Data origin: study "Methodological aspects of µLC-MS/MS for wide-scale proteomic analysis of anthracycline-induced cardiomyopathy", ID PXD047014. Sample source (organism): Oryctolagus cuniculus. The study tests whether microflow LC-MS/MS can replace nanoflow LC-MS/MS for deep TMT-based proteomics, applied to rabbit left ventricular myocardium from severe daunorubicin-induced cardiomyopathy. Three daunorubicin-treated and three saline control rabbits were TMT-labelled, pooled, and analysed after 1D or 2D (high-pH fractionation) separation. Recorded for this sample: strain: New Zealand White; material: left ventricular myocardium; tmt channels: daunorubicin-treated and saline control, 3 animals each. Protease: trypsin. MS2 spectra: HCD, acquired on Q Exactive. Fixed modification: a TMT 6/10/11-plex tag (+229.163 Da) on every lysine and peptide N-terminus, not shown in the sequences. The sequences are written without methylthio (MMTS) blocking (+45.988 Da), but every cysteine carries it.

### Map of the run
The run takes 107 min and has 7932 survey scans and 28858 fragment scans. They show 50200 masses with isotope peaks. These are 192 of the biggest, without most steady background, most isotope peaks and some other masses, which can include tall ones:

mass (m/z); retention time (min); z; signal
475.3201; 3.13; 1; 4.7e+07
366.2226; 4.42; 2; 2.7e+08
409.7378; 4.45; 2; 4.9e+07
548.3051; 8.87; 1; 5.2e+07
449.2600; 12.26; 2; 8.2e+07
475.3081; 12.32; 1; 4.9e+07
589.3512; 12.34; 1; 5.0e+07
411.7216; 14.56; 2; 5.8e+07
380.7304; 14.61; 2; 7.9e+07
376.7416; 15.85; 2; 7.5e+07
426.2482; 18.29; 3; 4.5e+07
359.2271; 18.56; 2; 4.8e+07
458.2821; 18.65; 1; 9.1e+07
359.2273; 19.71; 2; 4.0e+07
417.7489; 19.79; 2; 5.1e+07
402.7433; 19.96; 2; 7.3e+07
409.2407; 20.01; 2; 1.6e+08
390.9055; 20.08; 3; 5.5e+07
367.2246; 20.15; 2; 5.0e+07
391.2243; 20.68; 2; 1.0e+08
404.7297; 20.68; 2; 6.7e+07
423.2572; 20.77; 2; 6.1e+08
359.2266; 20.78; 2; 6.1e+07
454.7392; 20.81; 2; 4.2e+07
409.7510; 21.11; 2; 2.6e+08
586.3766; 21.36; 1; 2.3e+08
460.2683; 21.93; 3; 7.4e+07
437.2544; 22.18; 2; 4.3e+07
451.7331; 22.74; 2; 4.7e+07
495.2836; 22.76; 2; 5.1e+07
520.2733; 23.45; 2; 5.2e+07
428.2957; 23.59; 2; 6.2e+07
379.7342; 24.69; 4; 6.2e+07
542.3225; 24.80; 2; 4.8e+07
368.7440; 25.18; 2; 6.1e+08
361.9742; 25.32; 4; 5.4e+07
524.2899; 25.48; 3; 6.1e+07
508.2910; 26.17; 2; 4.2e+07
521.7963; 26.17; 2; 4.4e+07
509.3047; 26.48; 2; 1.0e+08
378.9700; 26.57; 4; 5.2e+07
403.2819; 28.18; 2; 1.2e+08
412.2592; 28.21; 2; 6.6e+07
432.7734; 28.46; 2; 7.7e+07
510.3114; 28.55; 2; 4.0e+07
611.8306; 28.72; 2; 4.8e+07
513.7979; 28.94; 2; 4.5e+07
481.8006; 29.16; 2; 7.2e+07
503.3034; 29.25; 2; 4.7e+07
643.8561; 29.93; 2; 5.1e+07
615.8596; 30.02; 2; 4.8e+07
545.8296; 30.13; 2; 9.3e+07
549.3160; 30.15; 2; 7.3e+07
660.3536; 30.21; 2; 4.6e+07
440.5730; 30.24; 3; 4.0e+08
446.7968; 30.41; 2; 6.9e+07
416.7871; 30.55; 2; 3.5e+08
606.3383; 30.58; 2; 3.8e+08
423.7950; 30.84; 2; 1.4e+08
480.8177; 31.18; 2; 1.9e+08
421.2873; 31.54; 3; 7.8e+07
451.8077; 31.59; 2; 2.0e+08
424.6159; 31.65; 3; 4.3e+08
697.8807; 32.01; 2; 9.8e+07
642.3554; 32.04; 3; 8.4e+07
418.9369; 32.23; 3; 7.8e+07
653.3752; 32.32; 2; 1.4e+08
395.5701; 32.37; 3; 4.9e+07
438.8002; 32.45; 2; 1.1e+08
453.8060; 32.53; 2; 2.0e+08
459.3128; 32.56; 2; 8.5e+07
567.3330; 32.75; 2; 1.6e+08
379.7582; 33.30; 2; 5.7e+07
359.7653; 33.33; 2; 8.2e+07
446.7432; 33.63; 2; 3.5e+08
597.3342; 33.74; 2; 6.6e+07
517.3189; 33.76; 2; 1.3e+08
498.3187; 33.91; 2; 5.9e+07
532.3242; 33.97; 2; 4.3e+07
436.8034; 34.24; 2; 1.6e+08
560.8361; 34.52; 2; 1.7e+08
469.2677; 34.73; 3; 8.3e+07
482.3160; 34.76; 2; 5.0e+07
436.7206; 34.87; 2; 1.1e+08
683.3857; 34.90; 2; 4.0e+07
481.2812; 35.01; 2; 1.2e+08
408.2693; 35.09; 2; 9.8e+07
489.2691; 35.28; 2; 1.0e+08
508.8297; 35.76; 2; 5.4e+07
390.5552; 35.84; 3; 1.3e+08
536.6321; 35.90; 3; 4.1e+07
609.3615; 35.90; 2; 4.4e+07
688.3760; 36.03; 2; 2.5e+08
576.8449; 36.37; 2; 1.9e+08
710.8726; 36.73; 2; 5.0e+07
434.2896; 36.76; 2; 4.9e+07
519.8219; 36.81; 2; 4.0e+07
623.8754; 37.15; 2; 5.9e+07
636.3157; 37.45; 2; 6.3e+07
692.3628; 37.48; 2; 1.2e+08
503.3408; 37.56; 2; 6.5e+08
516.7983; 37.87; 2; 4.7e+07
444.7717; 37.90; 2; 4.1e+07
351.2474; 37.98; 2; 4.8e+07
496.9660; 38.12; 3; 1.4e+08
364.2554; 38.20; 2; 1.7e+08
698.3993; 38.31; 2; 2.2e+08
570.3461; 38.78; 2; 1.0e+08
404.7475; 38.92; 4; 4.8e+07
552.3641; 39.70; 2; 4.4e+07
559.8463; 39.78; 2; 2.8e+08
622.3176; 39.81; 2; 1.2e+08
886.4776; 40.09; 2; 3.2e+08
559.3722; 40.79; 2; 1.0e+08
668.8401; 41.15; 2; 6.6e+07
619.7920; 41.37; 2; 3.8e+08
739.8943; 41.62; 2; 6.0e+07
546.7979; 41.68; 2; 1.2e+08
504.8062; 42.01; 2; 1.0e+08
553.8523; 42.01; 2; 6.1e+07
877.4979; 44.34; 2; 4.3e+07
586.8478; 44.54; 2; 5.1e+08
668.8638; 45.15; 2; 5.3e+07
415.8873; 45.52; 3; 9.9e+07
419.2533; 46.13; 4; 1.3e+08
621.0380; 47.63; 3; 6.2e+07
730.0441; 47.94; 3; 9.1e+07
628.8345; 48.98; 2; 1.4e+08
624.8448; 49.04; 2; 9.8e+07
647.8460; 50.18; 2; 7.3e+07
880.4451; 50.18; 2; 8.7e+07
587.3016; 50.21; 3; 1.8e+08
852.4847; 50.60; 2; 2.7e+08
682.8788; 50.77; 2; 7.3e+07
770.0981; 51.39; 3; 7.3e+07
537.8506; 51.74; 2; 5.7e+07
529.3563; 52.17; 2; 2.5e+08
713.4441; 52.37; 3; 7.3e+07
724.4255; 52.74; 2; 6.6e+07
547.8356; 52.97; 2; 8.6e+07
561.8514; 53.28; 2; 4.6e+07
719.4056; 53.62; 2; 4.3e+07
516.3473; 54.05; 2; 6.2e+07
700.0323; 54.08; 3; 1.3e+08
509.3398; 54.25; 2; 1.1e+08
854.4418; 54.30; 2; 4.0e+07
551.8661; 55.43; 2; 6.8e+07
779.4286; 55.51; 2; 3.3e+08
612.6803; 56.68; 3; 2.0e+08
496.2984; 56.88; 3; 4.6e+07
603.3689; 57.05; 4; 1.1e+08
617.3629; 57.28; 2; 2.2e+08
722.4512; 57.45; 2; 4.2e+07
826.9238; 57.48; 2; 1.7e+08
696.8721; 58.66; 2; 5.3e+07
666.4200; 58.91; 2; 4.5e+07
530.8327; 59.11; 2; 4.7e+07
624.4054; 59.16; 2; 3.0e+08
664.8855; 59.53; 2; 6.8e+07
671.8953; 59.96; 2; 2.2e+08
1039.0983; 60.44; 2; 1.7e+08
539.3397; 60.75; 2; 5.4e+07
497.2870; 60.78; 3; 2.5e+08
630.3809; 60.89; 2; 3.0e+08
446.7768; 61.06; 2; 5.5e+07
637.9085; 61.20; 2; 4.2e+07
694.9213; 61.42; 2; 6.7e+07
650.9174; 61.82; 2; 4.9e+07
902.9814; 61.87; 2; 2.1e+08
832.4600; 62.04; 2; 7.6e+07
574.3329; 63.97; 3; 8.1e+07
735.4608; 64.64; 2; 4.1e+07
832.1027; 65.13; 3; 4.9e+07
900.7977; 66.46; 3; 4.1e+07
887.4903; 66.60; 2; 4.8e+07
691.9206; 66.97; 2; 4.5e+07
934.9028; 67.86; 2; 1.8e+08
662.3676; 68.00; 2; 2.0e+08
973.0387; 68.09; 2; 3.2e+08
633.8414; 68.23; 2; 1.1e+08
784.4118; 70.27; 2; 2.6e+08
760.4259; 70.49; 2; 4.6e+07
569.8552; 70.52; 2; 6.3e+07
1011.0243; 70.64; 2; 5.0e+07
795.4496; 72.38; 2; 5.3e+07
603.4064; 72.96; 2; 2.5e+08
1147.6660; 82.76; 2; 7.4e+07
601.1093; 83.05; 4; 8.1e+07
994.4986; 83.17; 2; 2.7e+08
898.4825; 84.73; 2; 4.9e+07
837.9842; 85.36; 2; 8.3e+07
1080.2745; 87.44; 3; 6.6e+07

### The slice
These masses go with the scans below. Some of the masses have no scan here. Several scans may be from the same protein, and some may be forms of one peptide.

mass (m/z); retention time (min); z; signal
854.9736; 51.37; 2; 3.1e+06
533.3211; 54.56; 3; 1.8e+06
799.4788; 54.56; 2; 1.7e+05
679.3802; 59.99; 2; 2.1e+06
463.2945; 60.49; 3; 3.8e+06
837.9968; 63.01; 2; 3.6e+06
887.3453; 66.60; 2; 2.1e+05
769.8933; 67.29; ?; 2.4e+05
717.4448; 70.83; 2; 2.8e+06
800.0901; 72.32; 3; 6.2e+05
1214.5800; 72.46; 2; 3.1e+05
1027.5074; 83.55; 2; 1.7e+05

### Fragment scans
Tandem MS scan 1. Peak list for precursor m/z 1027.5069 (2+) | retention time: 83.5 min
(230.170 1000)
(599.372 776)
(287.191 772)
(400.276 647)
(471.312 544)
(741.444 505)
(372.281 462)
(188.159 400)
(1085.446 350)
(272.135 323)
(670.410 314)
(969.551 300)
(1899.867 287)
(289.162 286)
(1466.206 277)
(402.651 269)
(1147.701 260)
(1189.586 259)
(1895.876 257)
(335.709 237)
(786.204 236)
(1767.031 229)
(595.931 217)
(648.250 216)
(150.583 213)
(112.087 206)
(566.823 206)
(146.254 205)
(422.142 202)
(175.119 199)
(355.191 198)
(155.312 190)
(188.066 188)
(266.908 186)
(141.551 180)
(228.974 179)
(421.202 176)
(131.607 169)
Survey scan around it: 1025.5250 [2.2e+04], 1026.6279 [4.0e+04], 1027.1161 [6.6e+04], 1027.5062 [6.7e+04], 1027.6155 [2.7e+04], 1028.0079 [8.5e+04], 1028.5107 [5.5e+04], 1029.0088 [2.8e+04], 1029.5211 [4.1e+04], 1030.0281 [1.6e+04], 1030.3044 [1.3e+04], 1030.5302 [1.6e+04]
Candidate: GIAQAALDCAVNYAENR
Confidence: 99%
Ions assigned: 112.087 (imm(R-17)), 175.119 (y1), 230.170 (tag ion), 272.135 (y2-17), 287.191 (b1), 289.162 (y2), 372.281 (a2), 400.276 (b2), 471.312 (b3), 599.372 (b4), 670.410 (b5), 741.444 (b6), 969.551 (b8), 1085.446 (y9), 1189.586 (b10)

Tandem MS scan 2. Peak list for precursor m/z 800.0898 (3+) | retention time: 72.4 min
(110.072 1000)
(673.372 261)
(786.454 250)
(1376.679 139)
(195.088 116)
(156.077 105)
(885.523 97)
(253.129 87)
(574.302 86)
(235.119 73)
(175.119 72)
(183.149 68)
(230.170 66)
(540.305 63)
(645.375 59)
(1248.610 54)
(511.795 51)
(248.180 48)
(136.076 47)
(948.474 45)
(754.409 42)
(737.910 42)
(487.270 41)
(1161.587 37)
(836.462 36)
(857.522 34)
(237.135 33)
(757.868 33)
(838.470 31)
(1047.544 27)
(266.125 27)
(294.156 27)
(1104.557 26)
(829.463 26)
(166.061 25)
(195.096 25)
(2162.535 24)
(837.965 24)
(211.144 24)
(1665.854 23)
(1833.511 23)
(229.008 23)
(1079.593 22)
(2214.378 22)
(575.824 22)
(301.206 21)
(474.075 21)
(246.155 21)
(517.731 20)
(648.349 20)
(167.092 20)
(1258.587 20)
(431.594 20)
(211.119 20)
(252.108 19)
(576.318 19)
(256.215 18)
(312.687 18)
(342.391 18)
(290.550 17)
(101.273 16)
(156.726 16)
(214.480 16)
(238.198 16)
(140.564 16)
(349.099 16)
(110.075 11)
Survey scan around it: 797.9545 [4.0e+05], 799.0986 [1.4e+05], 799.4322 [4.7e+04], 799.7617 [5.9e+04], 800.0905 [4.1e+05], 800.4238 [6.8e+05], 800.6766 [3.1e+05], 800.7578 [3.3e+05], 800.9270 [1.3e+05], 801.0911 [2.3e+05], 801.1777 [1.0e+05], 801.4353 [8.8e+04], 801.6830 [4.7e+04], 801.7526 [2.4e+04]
Candidate: AGESVLVHGASGGVGLAACQIAR
Confidence: 99%
Ions assigned: 110.072 (imm(H)), 167.092 (HG-28 internal), 175.119 (y1), 195.088 (HG internal), 230.170 (tag ion), 237.135 (VH internal), 246.155 (y2), 266.125 (HGA internal), 294.156 (VHG internal), 301.206 (b1), 349.099 (ACQ internal), 487.270 (b3), 511.795 (b8^2), 540.305 (b9^2), 574.302 (b4), 575.824 (b10^2), 645.375 (a5), 673.372 (b5), 754.409 (b15^2), 786.454 (b6), 885.523 (b7), 948.474 (y9), 1047.544 (y10), 1079.593 (b9), 1104.557 (y11), 1161.587 (y12), 1248.610 (y13), 1376.679 (y15)

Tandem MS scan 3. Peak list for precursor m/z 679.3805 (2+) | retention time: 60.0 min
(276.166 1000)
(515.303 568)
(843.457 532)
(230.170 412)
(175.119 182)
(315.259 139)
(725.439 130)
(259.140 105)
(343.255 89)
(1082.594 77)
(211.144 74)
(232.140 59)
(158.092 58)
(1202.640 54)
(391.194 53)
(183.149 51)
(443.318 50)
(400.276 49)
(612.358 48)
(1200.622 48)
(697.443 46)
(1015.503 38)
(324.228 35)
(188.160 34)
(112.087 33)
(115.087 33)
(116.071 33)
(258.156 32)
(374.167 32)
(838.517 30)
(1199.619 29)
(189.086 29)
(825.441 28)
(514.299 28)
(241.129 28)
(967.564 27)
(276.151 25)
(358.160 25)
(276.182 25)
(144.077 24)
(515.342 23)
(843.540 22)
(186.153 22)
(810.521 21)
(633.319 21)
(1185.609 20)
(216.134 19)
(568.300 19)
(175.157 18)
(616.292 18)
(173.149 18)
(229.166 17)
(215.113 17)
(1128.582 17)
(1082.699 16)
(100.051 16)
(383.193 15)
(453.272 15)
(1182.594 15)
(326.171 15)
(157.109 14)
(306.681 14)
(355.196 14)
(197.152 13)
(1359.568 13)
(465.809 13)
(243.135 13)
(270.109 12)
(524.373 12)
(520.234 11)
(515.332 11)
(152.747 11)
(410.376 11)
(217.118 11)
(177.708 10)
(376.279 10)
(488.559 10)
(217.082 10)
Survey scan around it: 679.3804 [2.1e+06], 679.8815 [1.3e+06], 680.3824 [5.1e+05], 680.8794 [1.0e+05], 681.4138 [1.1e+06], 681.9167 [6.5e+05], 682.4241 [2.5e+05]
Candidate: IGDPLLEDTR
Confidence: 99%
Ions assigned: 112.087 (imm(R-17)), 157.109 (y1-18), 158.092 (y1-17), 175.119 (y1), 183.149 (PL-28 internal), 189.086 (DT-28 internal), 211.144 (PL internal), 217.082 (DT internal), 230.170 (tag ion), 243.135 (LE internal), 258.156 (y2-18), 259.140 (y2-17), 270.109 (GDP internal), 276.166 (y2), 315.259 (a1), 324.228 (PLL internal), 326.171 (DPL internal), 343.255 (b1), 358.160 (LED internal), 374.167 (y3-17), 383.193 (GDPL internal), 391.194 (y3), 400.276 (b2), 453.272 (PLLE internal), 515.303 (b3), 520.234 (y4), 568.300 (PLLED internal), 612.358 (b4), 616.292 (y5-17), 633.319 (y5), 697.443 (a5), 725.439 (b5), 825.441 (y7-18), 838.517 (b6), 843.457 (y7), 967.564 (b7), 1015.503 (y9), 1082.594 (b8)

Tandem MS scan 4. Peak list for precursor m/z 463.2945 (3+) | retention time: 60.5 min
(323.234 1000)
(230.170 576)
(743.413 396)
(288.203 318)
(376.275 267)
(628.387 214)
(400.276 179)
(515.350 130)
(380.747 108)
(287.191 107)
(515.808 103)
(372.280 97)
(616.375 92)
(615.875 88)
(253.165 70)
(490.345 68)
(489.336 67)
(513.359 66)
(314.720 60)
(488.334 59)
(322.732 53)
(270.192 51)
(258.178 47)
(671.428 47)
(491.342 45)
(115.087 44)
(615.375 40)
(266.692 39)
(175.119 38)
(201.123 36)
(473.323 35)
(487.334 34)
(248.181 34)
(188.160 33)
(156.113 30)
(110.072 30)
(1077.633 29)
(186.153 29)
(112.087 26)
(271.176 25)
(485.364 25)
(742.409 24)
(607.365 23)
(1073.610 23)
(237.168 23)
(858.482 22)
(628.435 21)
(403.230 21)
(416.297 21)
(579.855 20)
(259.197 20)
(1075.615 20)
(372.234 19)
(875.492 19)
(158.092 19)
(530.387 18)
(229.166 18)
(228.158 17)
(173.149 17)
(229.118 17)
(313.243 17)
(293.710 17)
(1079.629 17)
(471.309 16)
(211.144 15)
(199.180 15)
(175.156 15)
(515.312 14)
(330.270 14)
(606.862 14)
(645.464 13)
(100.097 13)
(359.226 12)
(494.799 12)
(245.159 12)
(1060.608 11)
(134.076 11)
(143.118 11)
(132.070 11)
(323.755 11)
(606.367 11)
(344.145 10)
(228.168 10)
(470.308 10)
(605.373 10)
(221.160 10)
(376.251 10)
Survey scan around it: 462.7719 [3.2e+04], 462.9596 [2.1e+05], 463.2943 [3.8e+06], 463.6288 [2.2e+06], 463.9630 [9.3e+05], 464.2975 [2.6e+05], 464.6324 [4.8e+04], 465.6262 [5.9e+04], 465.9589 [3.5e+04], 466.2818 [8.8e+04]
Candidate: GLLDDLRK
Confidence: 99%
Ions assigned: 112.087 (imm(R-17)), 201.123 (LD-28 internal), 229.118 (LD internal), 230.170 (tag ion), 258.178 (y2-17^2), 259.197 (a1), 266.692 (y2^2), 270.192 (LR internal), 287.191 (b1), 314.720 (y3-17^2), 323.234 (y3^2), 344.145 (LDD internal), 372.234 (y4-17^2), 372.280 (a2), 376.275 (y1), 380.747 (y4^2), 400.276 (b2), 485.364 (a3), 494.799 (y6^2), 513.359 (b3), 515.350 (y2-17), 628.387 (b4), 628.435 (y3-17), 645.464 (y3), 743.413 (b5), 858.482 (y5-17)

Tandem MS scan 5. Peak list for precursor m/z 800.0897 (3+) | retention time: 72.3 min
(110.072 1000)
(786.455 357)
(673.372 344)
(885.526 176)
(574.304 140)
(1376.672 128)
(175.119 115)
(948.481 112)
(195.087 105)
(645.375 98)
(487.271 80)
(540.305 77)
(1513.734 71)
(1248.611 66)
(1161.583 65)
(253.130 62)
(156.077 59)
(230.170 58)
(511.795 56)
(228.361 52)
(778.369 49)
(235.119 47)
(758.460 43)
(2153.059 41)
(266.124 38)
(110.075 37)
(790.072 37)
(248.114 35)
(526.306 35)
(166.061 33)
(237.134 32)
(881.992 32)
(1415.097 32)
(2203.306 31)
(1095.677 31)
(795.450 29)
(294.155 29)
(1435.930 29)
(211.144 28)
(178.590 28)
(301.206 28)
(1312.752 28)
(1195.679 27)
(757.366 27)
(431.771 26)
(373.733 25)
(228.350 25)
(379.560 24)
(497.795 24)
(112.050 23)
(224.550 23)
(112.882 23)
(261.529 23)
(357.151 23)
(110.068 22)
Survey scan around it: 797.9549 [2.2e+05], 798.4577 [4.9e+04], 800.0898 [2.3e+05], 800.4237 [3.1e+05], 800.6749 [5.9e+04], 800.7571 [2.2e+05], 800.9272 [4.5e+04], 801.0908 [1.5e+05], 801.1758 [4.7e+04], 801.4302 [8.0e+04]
Same precursor as scan 2 and at about the same time. The peaks in common include scan 2's b7, b8^2, b9^2, y1, y9, y12, y13 and y15.
Candidate: AGESVLVHGASGGVGLAACQIAR
Confidence: 99%
Ions assigned: 110.072 (imm(H)), 175.119 (y1), 195.087 (HG internal), 230.170 (tag ion), 237.134 (VH internal), 266.124 (HGA internal), 294.155 (VHG internal), 301.206 (b1), 487.271 (b3), 511.795 (b8^2), 540.305 (b9^2), 574.304 (b4), 645.375 (a5), 673.372 (b5), 757.366 (y16^2), 758.460 (a6), 778.369 (y7), 786.455 (b6), 881.992 (b18^2), 885.526 (b7), 948.481 (y9), 1161.583 (y12), 1248.611 (y13), 1376.672 (y15), 1513.734 (y16)

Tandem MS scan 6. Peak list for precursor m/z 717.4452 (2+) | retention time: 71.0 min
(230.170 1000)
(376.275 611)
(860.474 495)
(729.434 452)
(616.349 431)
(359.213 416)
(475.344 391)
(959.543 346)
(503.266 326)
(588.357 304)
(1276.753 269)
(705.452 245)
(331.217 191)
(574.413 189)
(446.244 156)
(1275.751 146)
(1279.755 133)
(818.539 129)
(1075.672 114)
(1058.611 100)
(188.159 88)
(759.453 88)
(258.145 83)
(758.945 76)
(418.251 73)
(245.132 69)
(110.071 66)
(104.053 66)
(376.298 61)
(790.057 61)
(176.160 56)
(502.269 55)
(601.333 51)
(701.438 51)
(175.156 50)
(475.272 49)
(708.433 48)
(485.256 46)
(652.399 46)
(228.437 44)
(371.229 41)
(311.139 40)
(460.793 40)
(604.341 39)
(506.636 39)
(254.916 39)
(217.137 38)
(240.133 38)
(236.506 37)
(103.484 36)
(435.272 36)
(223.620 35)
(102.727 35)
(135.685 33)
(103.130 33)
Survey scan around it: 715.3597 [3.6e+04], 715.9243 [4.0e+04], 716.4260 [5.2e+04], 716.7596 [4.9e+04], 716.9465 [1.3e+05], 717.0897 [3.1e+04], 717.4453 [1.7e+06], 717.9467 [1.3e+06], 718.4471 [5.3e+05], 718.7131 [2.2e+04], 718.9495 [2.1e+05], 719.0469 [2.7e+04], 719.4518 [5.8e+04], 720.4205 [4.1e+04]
Candidate: ESGILMVVK
Confidence: 99%
Ions assigned: 104.053 (imm(M)), 217.137 (LM-28 internal), 230.170 (tag ion), 240.133 (SGI-18 internal), 245.132 (LM internal), 258.145 (SGI internal), 331.217 (a1), 359.213 (b1), 371.229 (SGIL internal), 376.275 (y1), 418.251 (a2), 446.244 (b2), 475.272 (a3), 475.344 (y2), 485.256 (b3-18), 503.266 (b3), 574.413 (y3), 588.357 (a4), 616.349 (b4), 701.438 (a5), 705.452 (y4), 708.433 (prec-18^2), 729.434 (b5), 818.539 (y5), 860.474 (b6), 959.543 (b7), 1058.611 (b8), 1075.672 (y8)

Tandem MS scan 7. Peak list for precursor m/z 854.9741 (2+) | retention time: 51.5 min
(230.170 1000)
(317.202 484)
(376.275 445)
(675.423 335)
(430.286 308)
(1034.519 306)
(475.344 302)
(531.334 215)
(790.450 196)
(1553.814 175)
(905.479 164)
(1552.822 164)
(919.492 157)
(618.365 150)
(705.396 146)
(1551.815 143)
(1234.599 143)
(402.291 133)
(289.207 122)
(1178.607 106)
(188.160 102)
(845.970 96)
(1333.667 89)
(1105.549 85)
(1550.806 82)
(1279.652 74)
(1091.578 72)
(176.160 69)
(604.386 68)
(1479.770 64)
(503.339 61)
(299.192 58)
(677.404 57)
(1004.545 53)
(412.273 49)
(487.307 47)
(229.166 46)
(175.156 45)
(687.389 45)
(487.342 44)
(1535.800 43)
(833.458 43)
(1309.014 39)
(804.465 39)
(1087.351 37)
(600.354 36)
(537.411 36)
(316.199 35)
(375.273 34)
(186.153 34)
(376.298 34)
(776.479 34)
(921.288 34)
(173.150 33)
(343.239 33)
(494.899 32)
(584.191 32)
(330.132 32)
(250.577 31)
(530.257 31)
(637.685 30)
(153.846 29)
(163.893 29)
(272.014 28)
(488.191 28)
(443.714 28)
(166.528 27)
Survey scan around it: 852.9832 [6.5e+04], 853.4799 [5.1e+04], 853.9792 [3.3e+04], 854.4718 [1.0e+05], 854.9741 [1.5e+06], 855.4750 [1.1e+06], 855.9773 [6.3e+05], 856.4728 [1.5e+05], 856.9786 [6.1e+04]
Candidate: SLTSSVDDAEVK
Confidence: 99%
Ions assigned: 230.170 (tag ion), 289.207 (a1), 317.202 (b1), 376.275 (y1), 402.291 (a2), 412.273 (b2-18), 430.286 (b2), 475.344 (y2), 503.339 (a3), 531.334 (b3), 600.354 (b4-18), 604.386 (y3), 618.365 (b4), 675.423 (y4), 677.404 (a5), 687.389 (b5-18), 705.396 (b5), 790.450 (y5), 804.465 (b6), 845.970 (prec-18^2), 905.479 (y6), 919.492 (b7), 1004.545 (y7), 1034.519 (b8), 1091.578 (y8), 1105.549 (b9), 1178.607 (y9), 1234.599 (b10), 1279.652 (y10), 1333.667 (b11)

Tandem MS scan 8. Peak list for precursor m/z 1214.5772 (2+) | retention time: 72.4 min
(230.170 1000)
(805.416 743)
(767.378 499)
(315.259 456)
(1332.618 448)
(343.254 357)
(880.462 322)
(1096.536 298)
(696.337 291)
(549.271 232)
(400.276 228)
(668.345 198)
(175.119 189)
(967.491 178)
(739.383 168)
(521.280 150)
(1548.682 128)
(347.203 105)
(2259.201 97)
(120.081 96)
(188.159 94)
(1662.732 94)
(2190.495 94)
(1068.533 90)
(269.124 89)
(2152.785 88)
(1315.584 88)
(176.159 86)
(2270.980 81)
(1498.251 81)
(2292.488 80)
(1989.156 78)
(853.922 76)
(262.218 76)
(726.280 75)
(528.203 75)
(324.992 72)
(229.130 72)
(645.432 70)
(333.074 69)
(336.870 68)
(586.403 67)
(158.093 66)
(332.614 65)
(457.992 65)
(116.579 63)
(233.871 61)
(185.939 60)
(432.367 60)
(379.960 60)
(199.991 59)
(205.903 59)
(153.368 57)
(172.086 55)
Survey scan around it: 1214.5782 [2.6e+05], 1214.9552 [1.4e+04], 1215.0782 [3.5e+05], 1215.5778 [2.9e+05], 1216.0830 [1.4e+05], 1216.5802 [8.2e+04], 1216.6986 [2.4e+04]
Candidate: IGCFALSEPGNGSDAGAASTTAR
Confidence: 99%
Ions assigned: 120.081 (imm(F)), 158.093 (y1-17), 175.119 (y1), 229.130 (y2-17), 230.170 (tag ion), 269.124 (PGN internal), 315.259 (a1), 343.254 (b1), 347.203 (y3), 400.276 (b2), 521.280 (a3), 528.203 (PGNGSD internal), 549.271 (b3), 668.345 (a4), 696.337 (b4), 739.383 (a5), 767.378 (b5), 805.416 (y9), 880.462 (b6), 967.491 (b7), 1096.536 (b8), 1315.584 (y15-17), 1332.618 (y15), 1548.682 (y17)

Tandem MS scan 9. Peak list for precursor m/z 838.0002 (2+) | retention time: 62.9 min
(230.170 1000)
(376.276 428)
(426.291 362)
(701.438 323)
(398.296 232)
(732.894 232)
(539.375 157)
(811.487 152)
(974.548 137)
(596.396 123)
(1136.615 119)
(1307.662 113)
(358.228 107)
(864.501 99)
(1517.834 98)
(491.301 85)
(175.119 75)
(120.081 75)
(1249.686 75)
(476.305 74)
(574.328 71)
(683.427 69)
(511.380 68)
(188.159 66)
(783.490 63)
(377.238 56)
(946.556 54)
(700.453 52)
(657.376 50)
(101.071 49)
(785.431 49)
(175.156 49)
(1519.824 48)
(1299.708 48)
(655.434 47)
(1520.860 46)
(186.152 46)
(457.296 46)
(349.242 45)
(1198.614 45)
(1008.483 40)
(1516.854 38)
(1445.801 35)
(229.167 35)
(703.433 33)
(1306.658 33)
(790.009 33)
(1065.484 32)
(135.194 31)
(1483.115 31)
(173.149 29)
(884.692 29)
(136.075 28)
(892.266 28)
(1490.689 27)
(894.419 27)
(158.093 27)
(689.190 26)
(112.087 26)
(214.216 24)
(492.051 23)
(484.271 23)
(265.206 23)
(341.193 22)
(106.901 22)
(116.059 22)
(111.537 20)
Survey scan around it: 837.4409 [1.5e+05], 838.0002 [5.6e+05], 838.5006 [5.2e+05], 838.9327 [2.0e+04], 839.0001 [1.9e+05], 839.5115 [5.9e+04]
Candidate: PVIGSQYPLDK
Confidence: 99%
Ions assigned: 101.071 (imm(Q)), 136.075 (imm(Y)), 230.170 (tag ion), 376.276 (y1), 398.296 (a2), 426.291 (b2), 491.301 (y2), 511.380 (a3), 539.375 (b3), 596.396 (b4), 655.434 (a5), 683.427 (b5), 701.438 (y4), 783.490 (a6), 811.487 (b6), 864.501 (y5), 946.556 (a7), 974.548 (b7), 1136.615 (y8), 1249.686 (y9), 1299.708 (b10)

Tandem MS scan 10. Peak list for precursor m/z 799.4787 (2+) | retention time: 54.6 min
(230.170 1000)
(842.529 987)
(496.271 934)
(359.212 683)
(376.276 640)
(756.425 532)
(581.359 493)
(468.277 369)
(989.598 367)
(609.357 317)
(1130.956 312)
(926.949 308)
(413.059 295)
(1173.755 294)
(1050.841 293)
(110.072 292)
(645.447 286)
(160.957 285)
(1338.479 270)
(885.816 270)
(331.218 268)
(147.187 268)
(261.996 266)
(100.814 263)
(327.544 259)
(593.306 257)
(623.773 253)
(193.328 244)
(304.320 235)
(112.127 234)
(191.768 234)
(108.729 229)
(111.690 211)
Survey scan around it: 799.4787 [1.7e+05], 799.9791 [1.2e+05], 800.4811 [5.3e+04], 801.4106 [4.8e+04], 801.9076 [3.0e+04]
Candidate: EHLFPAAQVK
Confidence: 98%
Ions assigned: 110.072 (imm(H)), 230.170 (tag ion), 331.218 (a1), 359.212 (b1), 376.276 (y1), 468.277 (a2), 496.271 (b2), 581.359 (a3), 609.357 (b3), 756.425 (b4), 842.529 (y6), 989.598 (y7)

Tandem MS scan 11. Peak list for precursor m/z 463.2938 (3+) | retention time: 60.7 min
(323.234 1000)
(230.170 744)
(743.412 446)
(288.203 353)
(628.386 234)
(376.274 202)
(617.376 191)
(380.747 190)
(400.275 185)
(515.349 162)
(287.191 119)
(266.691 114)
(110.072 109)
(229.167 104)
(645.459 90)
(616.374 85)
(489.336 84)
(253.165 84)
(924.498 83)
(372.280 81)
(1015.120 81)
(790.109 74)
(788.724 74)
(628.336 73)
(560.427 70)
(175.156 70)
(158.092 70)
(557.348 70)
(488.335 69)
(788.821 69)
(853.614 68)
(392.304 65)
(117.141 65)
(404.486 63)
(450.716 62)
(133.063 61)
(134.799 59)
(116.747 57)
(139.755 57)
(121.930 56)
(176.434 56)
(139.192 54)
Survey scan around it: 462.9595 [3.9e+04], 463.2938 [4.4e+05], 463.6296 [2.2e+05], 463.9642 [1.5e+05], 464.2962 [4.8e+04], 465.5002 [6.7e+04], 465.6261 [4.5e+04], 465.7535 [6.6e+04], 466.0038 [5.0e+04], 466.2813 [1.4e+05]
The same precursor as scan 4 and at about the same time. Recurring here: scan 4's b2, b4, b5, y1, y2^2, y3, y3^2 and y4^2.
Candidate: GLLDDLRK
Confidence: 99%
Ions assigned: 230.170 (tag ion), 266.691 (y2^2), 287.191 (b1), 323.234 (y3^2), 372.280 (a2), 376.274 (y1), 380.747 (y4^2), 400.275 (b2), 515.349 (y2-17), 628.386 (b4), 645.459 (y3), 743.412 (b5)

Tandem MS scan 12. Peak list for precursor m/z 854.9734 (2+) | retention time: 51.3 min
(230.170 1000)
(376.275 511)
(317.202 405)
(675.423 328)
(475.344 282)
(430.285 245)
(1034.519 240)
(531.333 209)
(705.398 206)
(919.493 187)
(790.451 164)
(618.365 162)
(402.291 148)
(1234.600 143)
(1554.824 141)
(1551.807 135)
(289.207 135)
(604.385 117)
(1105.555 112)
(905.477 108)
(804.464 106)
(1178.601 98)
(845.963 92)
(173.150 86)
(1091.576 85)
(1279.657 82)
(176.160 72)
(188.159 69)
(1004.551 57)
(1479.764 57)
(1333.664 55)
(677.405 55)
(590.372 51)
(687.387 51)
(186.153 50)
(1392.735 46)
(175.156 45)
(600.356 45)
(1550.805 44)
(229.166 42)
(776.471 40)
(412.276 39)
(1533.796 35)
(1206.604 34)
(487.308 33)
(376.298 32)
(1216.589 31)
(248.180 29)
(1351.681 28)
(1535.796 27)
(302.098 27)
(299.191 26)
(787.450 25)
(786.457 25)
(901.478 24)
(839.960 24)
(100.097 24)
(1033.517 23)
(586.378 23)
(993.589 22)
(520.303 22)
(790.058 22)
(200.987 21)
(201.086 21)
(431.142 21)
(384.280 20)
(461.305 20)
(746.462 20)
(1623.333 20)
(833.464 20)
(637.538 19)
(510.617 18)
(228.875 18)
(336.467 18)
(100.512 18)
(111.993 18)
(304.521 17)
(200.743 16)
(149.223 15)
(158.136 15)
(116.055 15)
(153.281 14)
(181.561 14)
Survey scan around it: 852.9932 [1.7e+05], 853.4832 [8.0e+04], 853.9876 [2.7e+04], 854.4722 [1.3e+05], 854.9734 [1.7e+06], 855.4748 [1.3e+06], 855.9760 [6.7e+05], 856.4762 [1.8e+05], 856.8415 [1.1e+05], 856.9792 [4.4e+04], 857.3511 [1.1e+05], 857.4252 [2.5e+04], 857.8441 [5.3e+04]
The same precursor as scan 7 and at about the same time. Recurring here: scan 7's y3, y4, y5, y6, y7, y8, y9 and y10.
Candidate: SLTSSVDDAEVK
Confidence: 99%
Ions assigned: 201.086 (AE internal), 230.170 (tag ion), 289.207 (a1), 302.098 (DDA internal), 317.202 (b1), 376.275 (y1), 402.291 (a2), 412.276 (b2-18), 430.285 (b2), 431.142 (DDAE internal), 475.344 (y2), 531.333 (b3), 586.378 (y3-18), 590.372 (a4), 600.356 (b4-18), 604.385 (y3), 618.365 (b4), 675.423 (y4), 677.405 (a5), 687.387 (b5-18), 705.398 (b5), 776.471 (a6), 786.457 (b6-18), 790.451 (y5), 804.464 (b6), 845.963 (prec-18^2), 901.478 (b7-18), 905.477 (y6), 919.493 (b7), 1004.551 (y7), 1034.519 (b8), 1091.576 (y8), 1105.555 (b9), 1178.601 (y9), 1206.604 (a10), 1216.589 (b10-18), 1234.600 (b10), 1279.657 (y10), 1333.664 (b11), 1392.735 (y11)

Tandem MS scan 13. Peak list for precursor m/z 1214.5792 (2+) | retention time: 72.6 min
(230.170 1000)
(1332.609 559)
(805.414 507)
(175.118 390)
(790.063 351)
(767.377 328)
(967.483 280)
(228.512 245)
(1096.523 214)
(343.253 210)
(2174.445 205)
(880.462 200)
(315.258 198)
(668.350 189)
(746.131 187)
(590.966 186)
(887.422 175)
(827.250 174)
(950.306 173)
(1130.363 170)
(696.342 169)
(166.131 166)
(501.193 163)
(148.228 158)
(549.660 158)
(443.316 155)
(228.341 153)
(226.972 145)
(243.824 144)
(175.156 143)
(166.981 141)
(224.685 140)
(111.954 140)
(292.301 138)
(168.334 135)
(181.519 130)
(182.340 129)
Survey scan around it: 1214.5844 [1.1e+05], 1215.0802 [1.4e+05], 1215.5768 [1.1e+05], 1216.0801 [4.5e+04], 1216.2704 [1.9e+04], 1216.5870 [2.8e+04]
The same precursor as scan 8 and at about the same time. Recurring here: that scan's b4, b5, b6, b7, b8, y1, y9 and y15.
Candidate: IGCFALSEPGNGSDAGAASTTAR
Confidence: 90%
Ions assigned: 175.118 (y1), 230.170 (tag ion), 315.258 (a1), 343.253 (b1), 696.342 (b4), 767.377 (b5), 805.414 (y9), 880.462 (b6), 967.483 (b7), 1096.523 (b8), 1332.609 (y15)

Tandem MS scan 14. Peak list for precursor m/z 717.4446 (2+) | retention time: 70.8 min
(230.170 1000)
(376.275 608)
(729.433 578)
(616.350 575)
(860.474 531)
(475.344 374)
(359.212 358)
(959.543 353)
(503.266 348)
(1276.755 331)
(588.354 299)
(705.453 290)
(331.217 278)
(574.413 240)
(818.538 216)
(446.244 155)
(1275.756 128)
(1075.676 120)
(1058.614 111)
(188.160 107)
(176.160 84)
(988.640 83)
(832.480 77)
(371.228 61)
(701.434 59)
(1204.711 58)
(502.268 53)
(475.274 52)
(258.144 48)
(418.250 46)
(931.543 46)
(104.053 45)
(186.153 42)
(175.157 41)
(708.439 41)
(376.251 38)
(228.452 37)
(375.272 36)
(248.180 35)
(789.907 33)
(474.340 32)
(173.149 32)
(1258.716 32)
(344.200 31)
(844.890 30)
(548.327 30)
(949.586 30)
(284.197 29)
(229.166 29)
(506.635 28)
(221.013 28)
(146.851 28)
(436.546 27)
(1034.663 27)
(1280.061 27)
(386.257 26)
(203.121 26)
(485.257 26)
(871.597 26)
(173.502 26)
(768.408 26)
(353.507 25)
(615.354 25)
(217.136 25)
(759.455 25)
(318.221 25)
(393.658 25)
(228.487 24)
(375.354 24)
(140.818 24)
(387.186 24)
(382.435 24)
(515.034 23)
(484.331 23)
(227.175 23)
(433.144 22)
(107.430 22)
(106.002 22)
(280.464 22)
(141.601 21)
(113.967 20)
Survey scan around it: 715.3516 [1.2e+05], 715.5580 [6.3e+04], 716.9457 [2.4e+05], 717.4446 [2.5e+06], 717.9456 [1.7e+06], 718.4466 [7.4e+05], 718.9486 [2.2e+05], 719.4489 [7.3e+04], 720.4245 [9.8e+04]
The same precursor as scan 6 and at about the same time. The peaks in common include that scan's b7, b8, y1, y2, y3, y4, y5 and y8.
Candidate: ESGILMVVK
Confidence: 99%
Ions assigned: 104.053 (imm(M)), 227.175 (IL internal), 230.170 (tag ion), 258.144 (SGI internal), 284.197 (GIL internal), 331.217 (a1), 344.200 (LMV internal), 359.212 (b1), 371.228 (SGIL internal), 376.275 (y1), 418.250 (a2), 446.244 (b2), 475.274 (a3), 475.344 (y2), 485.257 (b3-18), 503.266 (b3), 574.413 (y3), 588.354 (a4), 616.350 (b4), 701.434 (a5), 705.453 (y4), 708.439 (prec-18^2), 729.433 (b5), 818.538 (y5), 832.480 (a6), 860.474 (b6), 931.543 (a7), 959.543 (b7), 988.640 (y7), 1058.614 (b8), 1075.676 (y8)

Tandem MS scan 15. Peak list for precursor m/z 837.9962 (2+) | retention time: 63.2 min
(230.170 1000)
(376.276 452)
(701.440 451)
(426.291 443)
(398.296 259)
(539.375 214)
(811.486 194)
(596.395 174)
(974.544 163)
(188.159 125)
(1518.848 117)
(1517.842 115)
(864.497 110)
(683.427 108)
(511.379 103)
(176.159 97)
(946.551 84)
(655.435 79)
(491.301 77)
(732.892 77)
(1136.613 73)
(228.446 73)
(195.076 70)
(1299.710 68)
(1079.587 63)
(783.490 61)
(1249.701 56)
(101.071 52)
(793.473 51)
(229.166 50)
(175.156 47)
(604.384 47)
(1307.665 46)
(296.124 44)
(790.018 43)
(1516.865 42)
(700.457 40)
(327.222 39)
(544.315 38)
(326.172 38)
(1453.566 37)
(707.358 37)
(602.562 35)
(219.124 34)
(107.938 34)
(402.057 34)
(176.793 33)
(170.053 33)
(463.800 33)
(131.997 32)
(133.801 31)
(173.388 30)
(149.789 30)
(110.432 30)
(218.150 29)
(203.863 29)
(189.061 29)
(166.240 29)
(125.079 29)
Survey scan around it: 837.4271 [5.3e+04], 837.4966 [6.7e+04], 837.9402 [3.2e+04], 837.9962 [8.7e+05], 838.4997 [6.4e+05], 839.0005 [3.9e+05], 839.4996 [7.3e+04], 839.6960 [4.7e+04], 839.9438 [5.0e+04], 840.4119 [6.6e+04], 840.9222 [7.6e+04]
Same precursor as scan 9 and at about the same time. Shared peaks include scan 9's b7, b10, y1, y2, y4, y5, y8 and y9.
Candidate: PVIGSQYPLDK
Confidence: 99%
Ions assigned: 101.071 (imm(Q)), 230.170 (tag ion), 326.172 (PLD internal), 327.222 (b1), 376.276 (y1), 398.296 (a2), 426.291 (b2), 491.301 (y2), 511.379 (a3), 539.375 (b3), 596.395 (b4), 604.384 (y3), 655.435 (a5), 683.427 (b5), 701.440 (y4), 783.490 (a6), 793.473 (b6-18), 811.486 (b6), 864.497 (y5), 946.551 (a7), 974.544 (b7), 1079.587 (y7), 1136.613 (y8), 1249.701 (y9), 1299.710 (b10)

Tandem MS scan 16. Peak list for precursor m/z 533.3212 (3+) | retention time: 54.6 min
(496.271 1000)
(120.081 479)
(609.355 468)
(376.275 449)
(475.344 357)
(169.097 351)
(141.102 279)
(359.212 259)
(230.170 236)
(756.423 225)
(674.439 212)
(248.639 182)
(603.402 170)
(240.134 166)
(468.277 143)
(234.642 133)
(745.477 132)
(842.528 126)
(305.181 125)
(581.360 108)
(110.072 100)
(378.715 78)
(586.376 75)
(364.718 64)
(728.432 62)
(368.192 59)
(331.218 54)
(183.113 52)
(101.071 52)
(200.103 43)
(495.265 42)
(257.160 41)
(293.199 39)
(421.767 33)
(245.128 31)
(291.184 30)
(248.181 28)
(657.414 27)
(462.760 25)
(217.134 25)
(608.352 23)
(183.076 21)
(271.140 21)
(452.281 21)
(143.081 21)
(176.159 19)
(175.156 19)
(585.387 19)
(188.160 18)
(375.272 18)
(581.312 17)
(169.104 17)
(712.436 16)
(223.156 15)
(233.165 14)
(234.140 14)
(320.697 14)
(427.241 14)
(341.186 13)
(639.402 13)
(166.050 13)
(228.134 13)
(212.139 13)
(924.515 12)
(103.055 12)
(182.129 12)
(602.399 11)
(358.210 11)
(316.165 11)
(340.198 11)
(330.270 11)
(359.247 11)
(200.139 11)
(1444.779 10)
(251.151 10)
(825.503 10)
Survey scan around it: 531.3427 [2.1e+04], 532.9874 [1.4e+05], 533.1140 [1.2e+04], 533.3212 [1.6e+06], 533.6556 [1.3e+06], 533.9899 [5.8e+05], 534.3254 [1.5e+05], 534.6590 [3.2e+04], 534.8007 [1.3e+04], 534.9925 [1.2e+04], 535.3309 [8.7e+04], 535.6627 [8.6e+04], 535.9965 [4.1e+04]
Same neutral mass as scan 10, in a different charge state and at about the same time. Shared peaks include scan 10's b1, b2, b3, b4, y1 and y6.
Candidate: EHLFPAAQVK
Confidence: 99%
Ions assigned: 101.071 (imm(Q)), 110.072 (imm(H)), 120.081 (imm(F)), 141.102 (PA-28 internal), 143.081 (AA internal), 169.097 (PA internal), 200.103 (AQ internal), 200.139 (QV-28 internal), 217.134 (FP-28 internal), 223.156 (HL-28 internal), 228.134 (QV internal), 230.170 (tag ion), 240.134 (PAA internal), 245.128 (FP internal), 248.639 (b2^2), 251.151 (HL internal), 271.140 (AAQ internal), 305.181 (b3^2), 316.165 (FPA internal), 331.218 (a1), 358.210 (LFP internal), 359.212 (b1), 359.247 (y1-17), 368.192 (PAAQ internal), 376.275 (y1), 378.715 (b4^2), 421.767 (y6^2), 427.241 (b5^2), 462.760 (b6^2), 468.277 (a2), 475.344 (y2), 496.271 (b2), 581.360 (a3), 586.376 (y3-17), 603.402 (y3), 609.355 (b3), 657.414 (y4-17), 674.439 (y4), 728.432 (a4), 745.477 (y5), 756.423 (b4), 825.503 (y6-17), 842.528 (y6), 924.515 (b6)

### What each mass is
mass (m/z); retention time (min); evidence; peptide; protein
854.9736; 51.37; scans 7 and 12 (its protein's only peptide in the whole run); SLTSSVDDAEVK; VAPB (rests on one peptide)
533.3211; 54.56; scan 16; EHLFPAAQVK; ACADS
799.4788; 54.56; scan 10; EHLFPAAQVK; ACADS
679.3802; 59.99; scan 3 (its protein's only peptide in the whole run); IGDPLLEDTR; 4-trimethylaminobutyraldehyde dehydrogenase (A0A5F9CLN2) (rests on one peptide)
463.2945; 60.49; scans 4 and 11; GLLDDLRK; CKAP4
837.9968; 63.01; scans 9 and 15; PVIGSQYPLDK; CRYZ
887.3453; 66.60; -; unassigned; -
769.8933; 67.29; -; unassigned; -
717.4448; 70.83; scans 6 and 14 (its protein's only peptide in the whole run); ESGILMVVK; CMC1 (rests on one peptide)
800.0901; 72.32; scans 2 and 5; AGESVLVHGASGGVGLAACQIAR; CRYZ
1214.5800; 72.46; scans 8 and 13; IGCFALSEPGNGSDAGAASTTAR; ACADS
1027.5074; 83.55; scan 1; GIAQAALDCAVNYAENR; ACADS

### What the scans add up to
- Scans 1, 8, 10, 13 and 16: 3 peptides of Short-chain specific acyl-CoA dehydrogenase, mitochondrial (ACADS, A0A5F9C8K0). These scans cover residues 262-271, 348-370 and 480-496 of its 611 residues.
- Scans 2, 5, 9 and 15: 2 peptides of Quinone oxidoreductase (CRYZ, G1SIW8). These scans cover residues 148-170 and 297-307 of its 329 residues.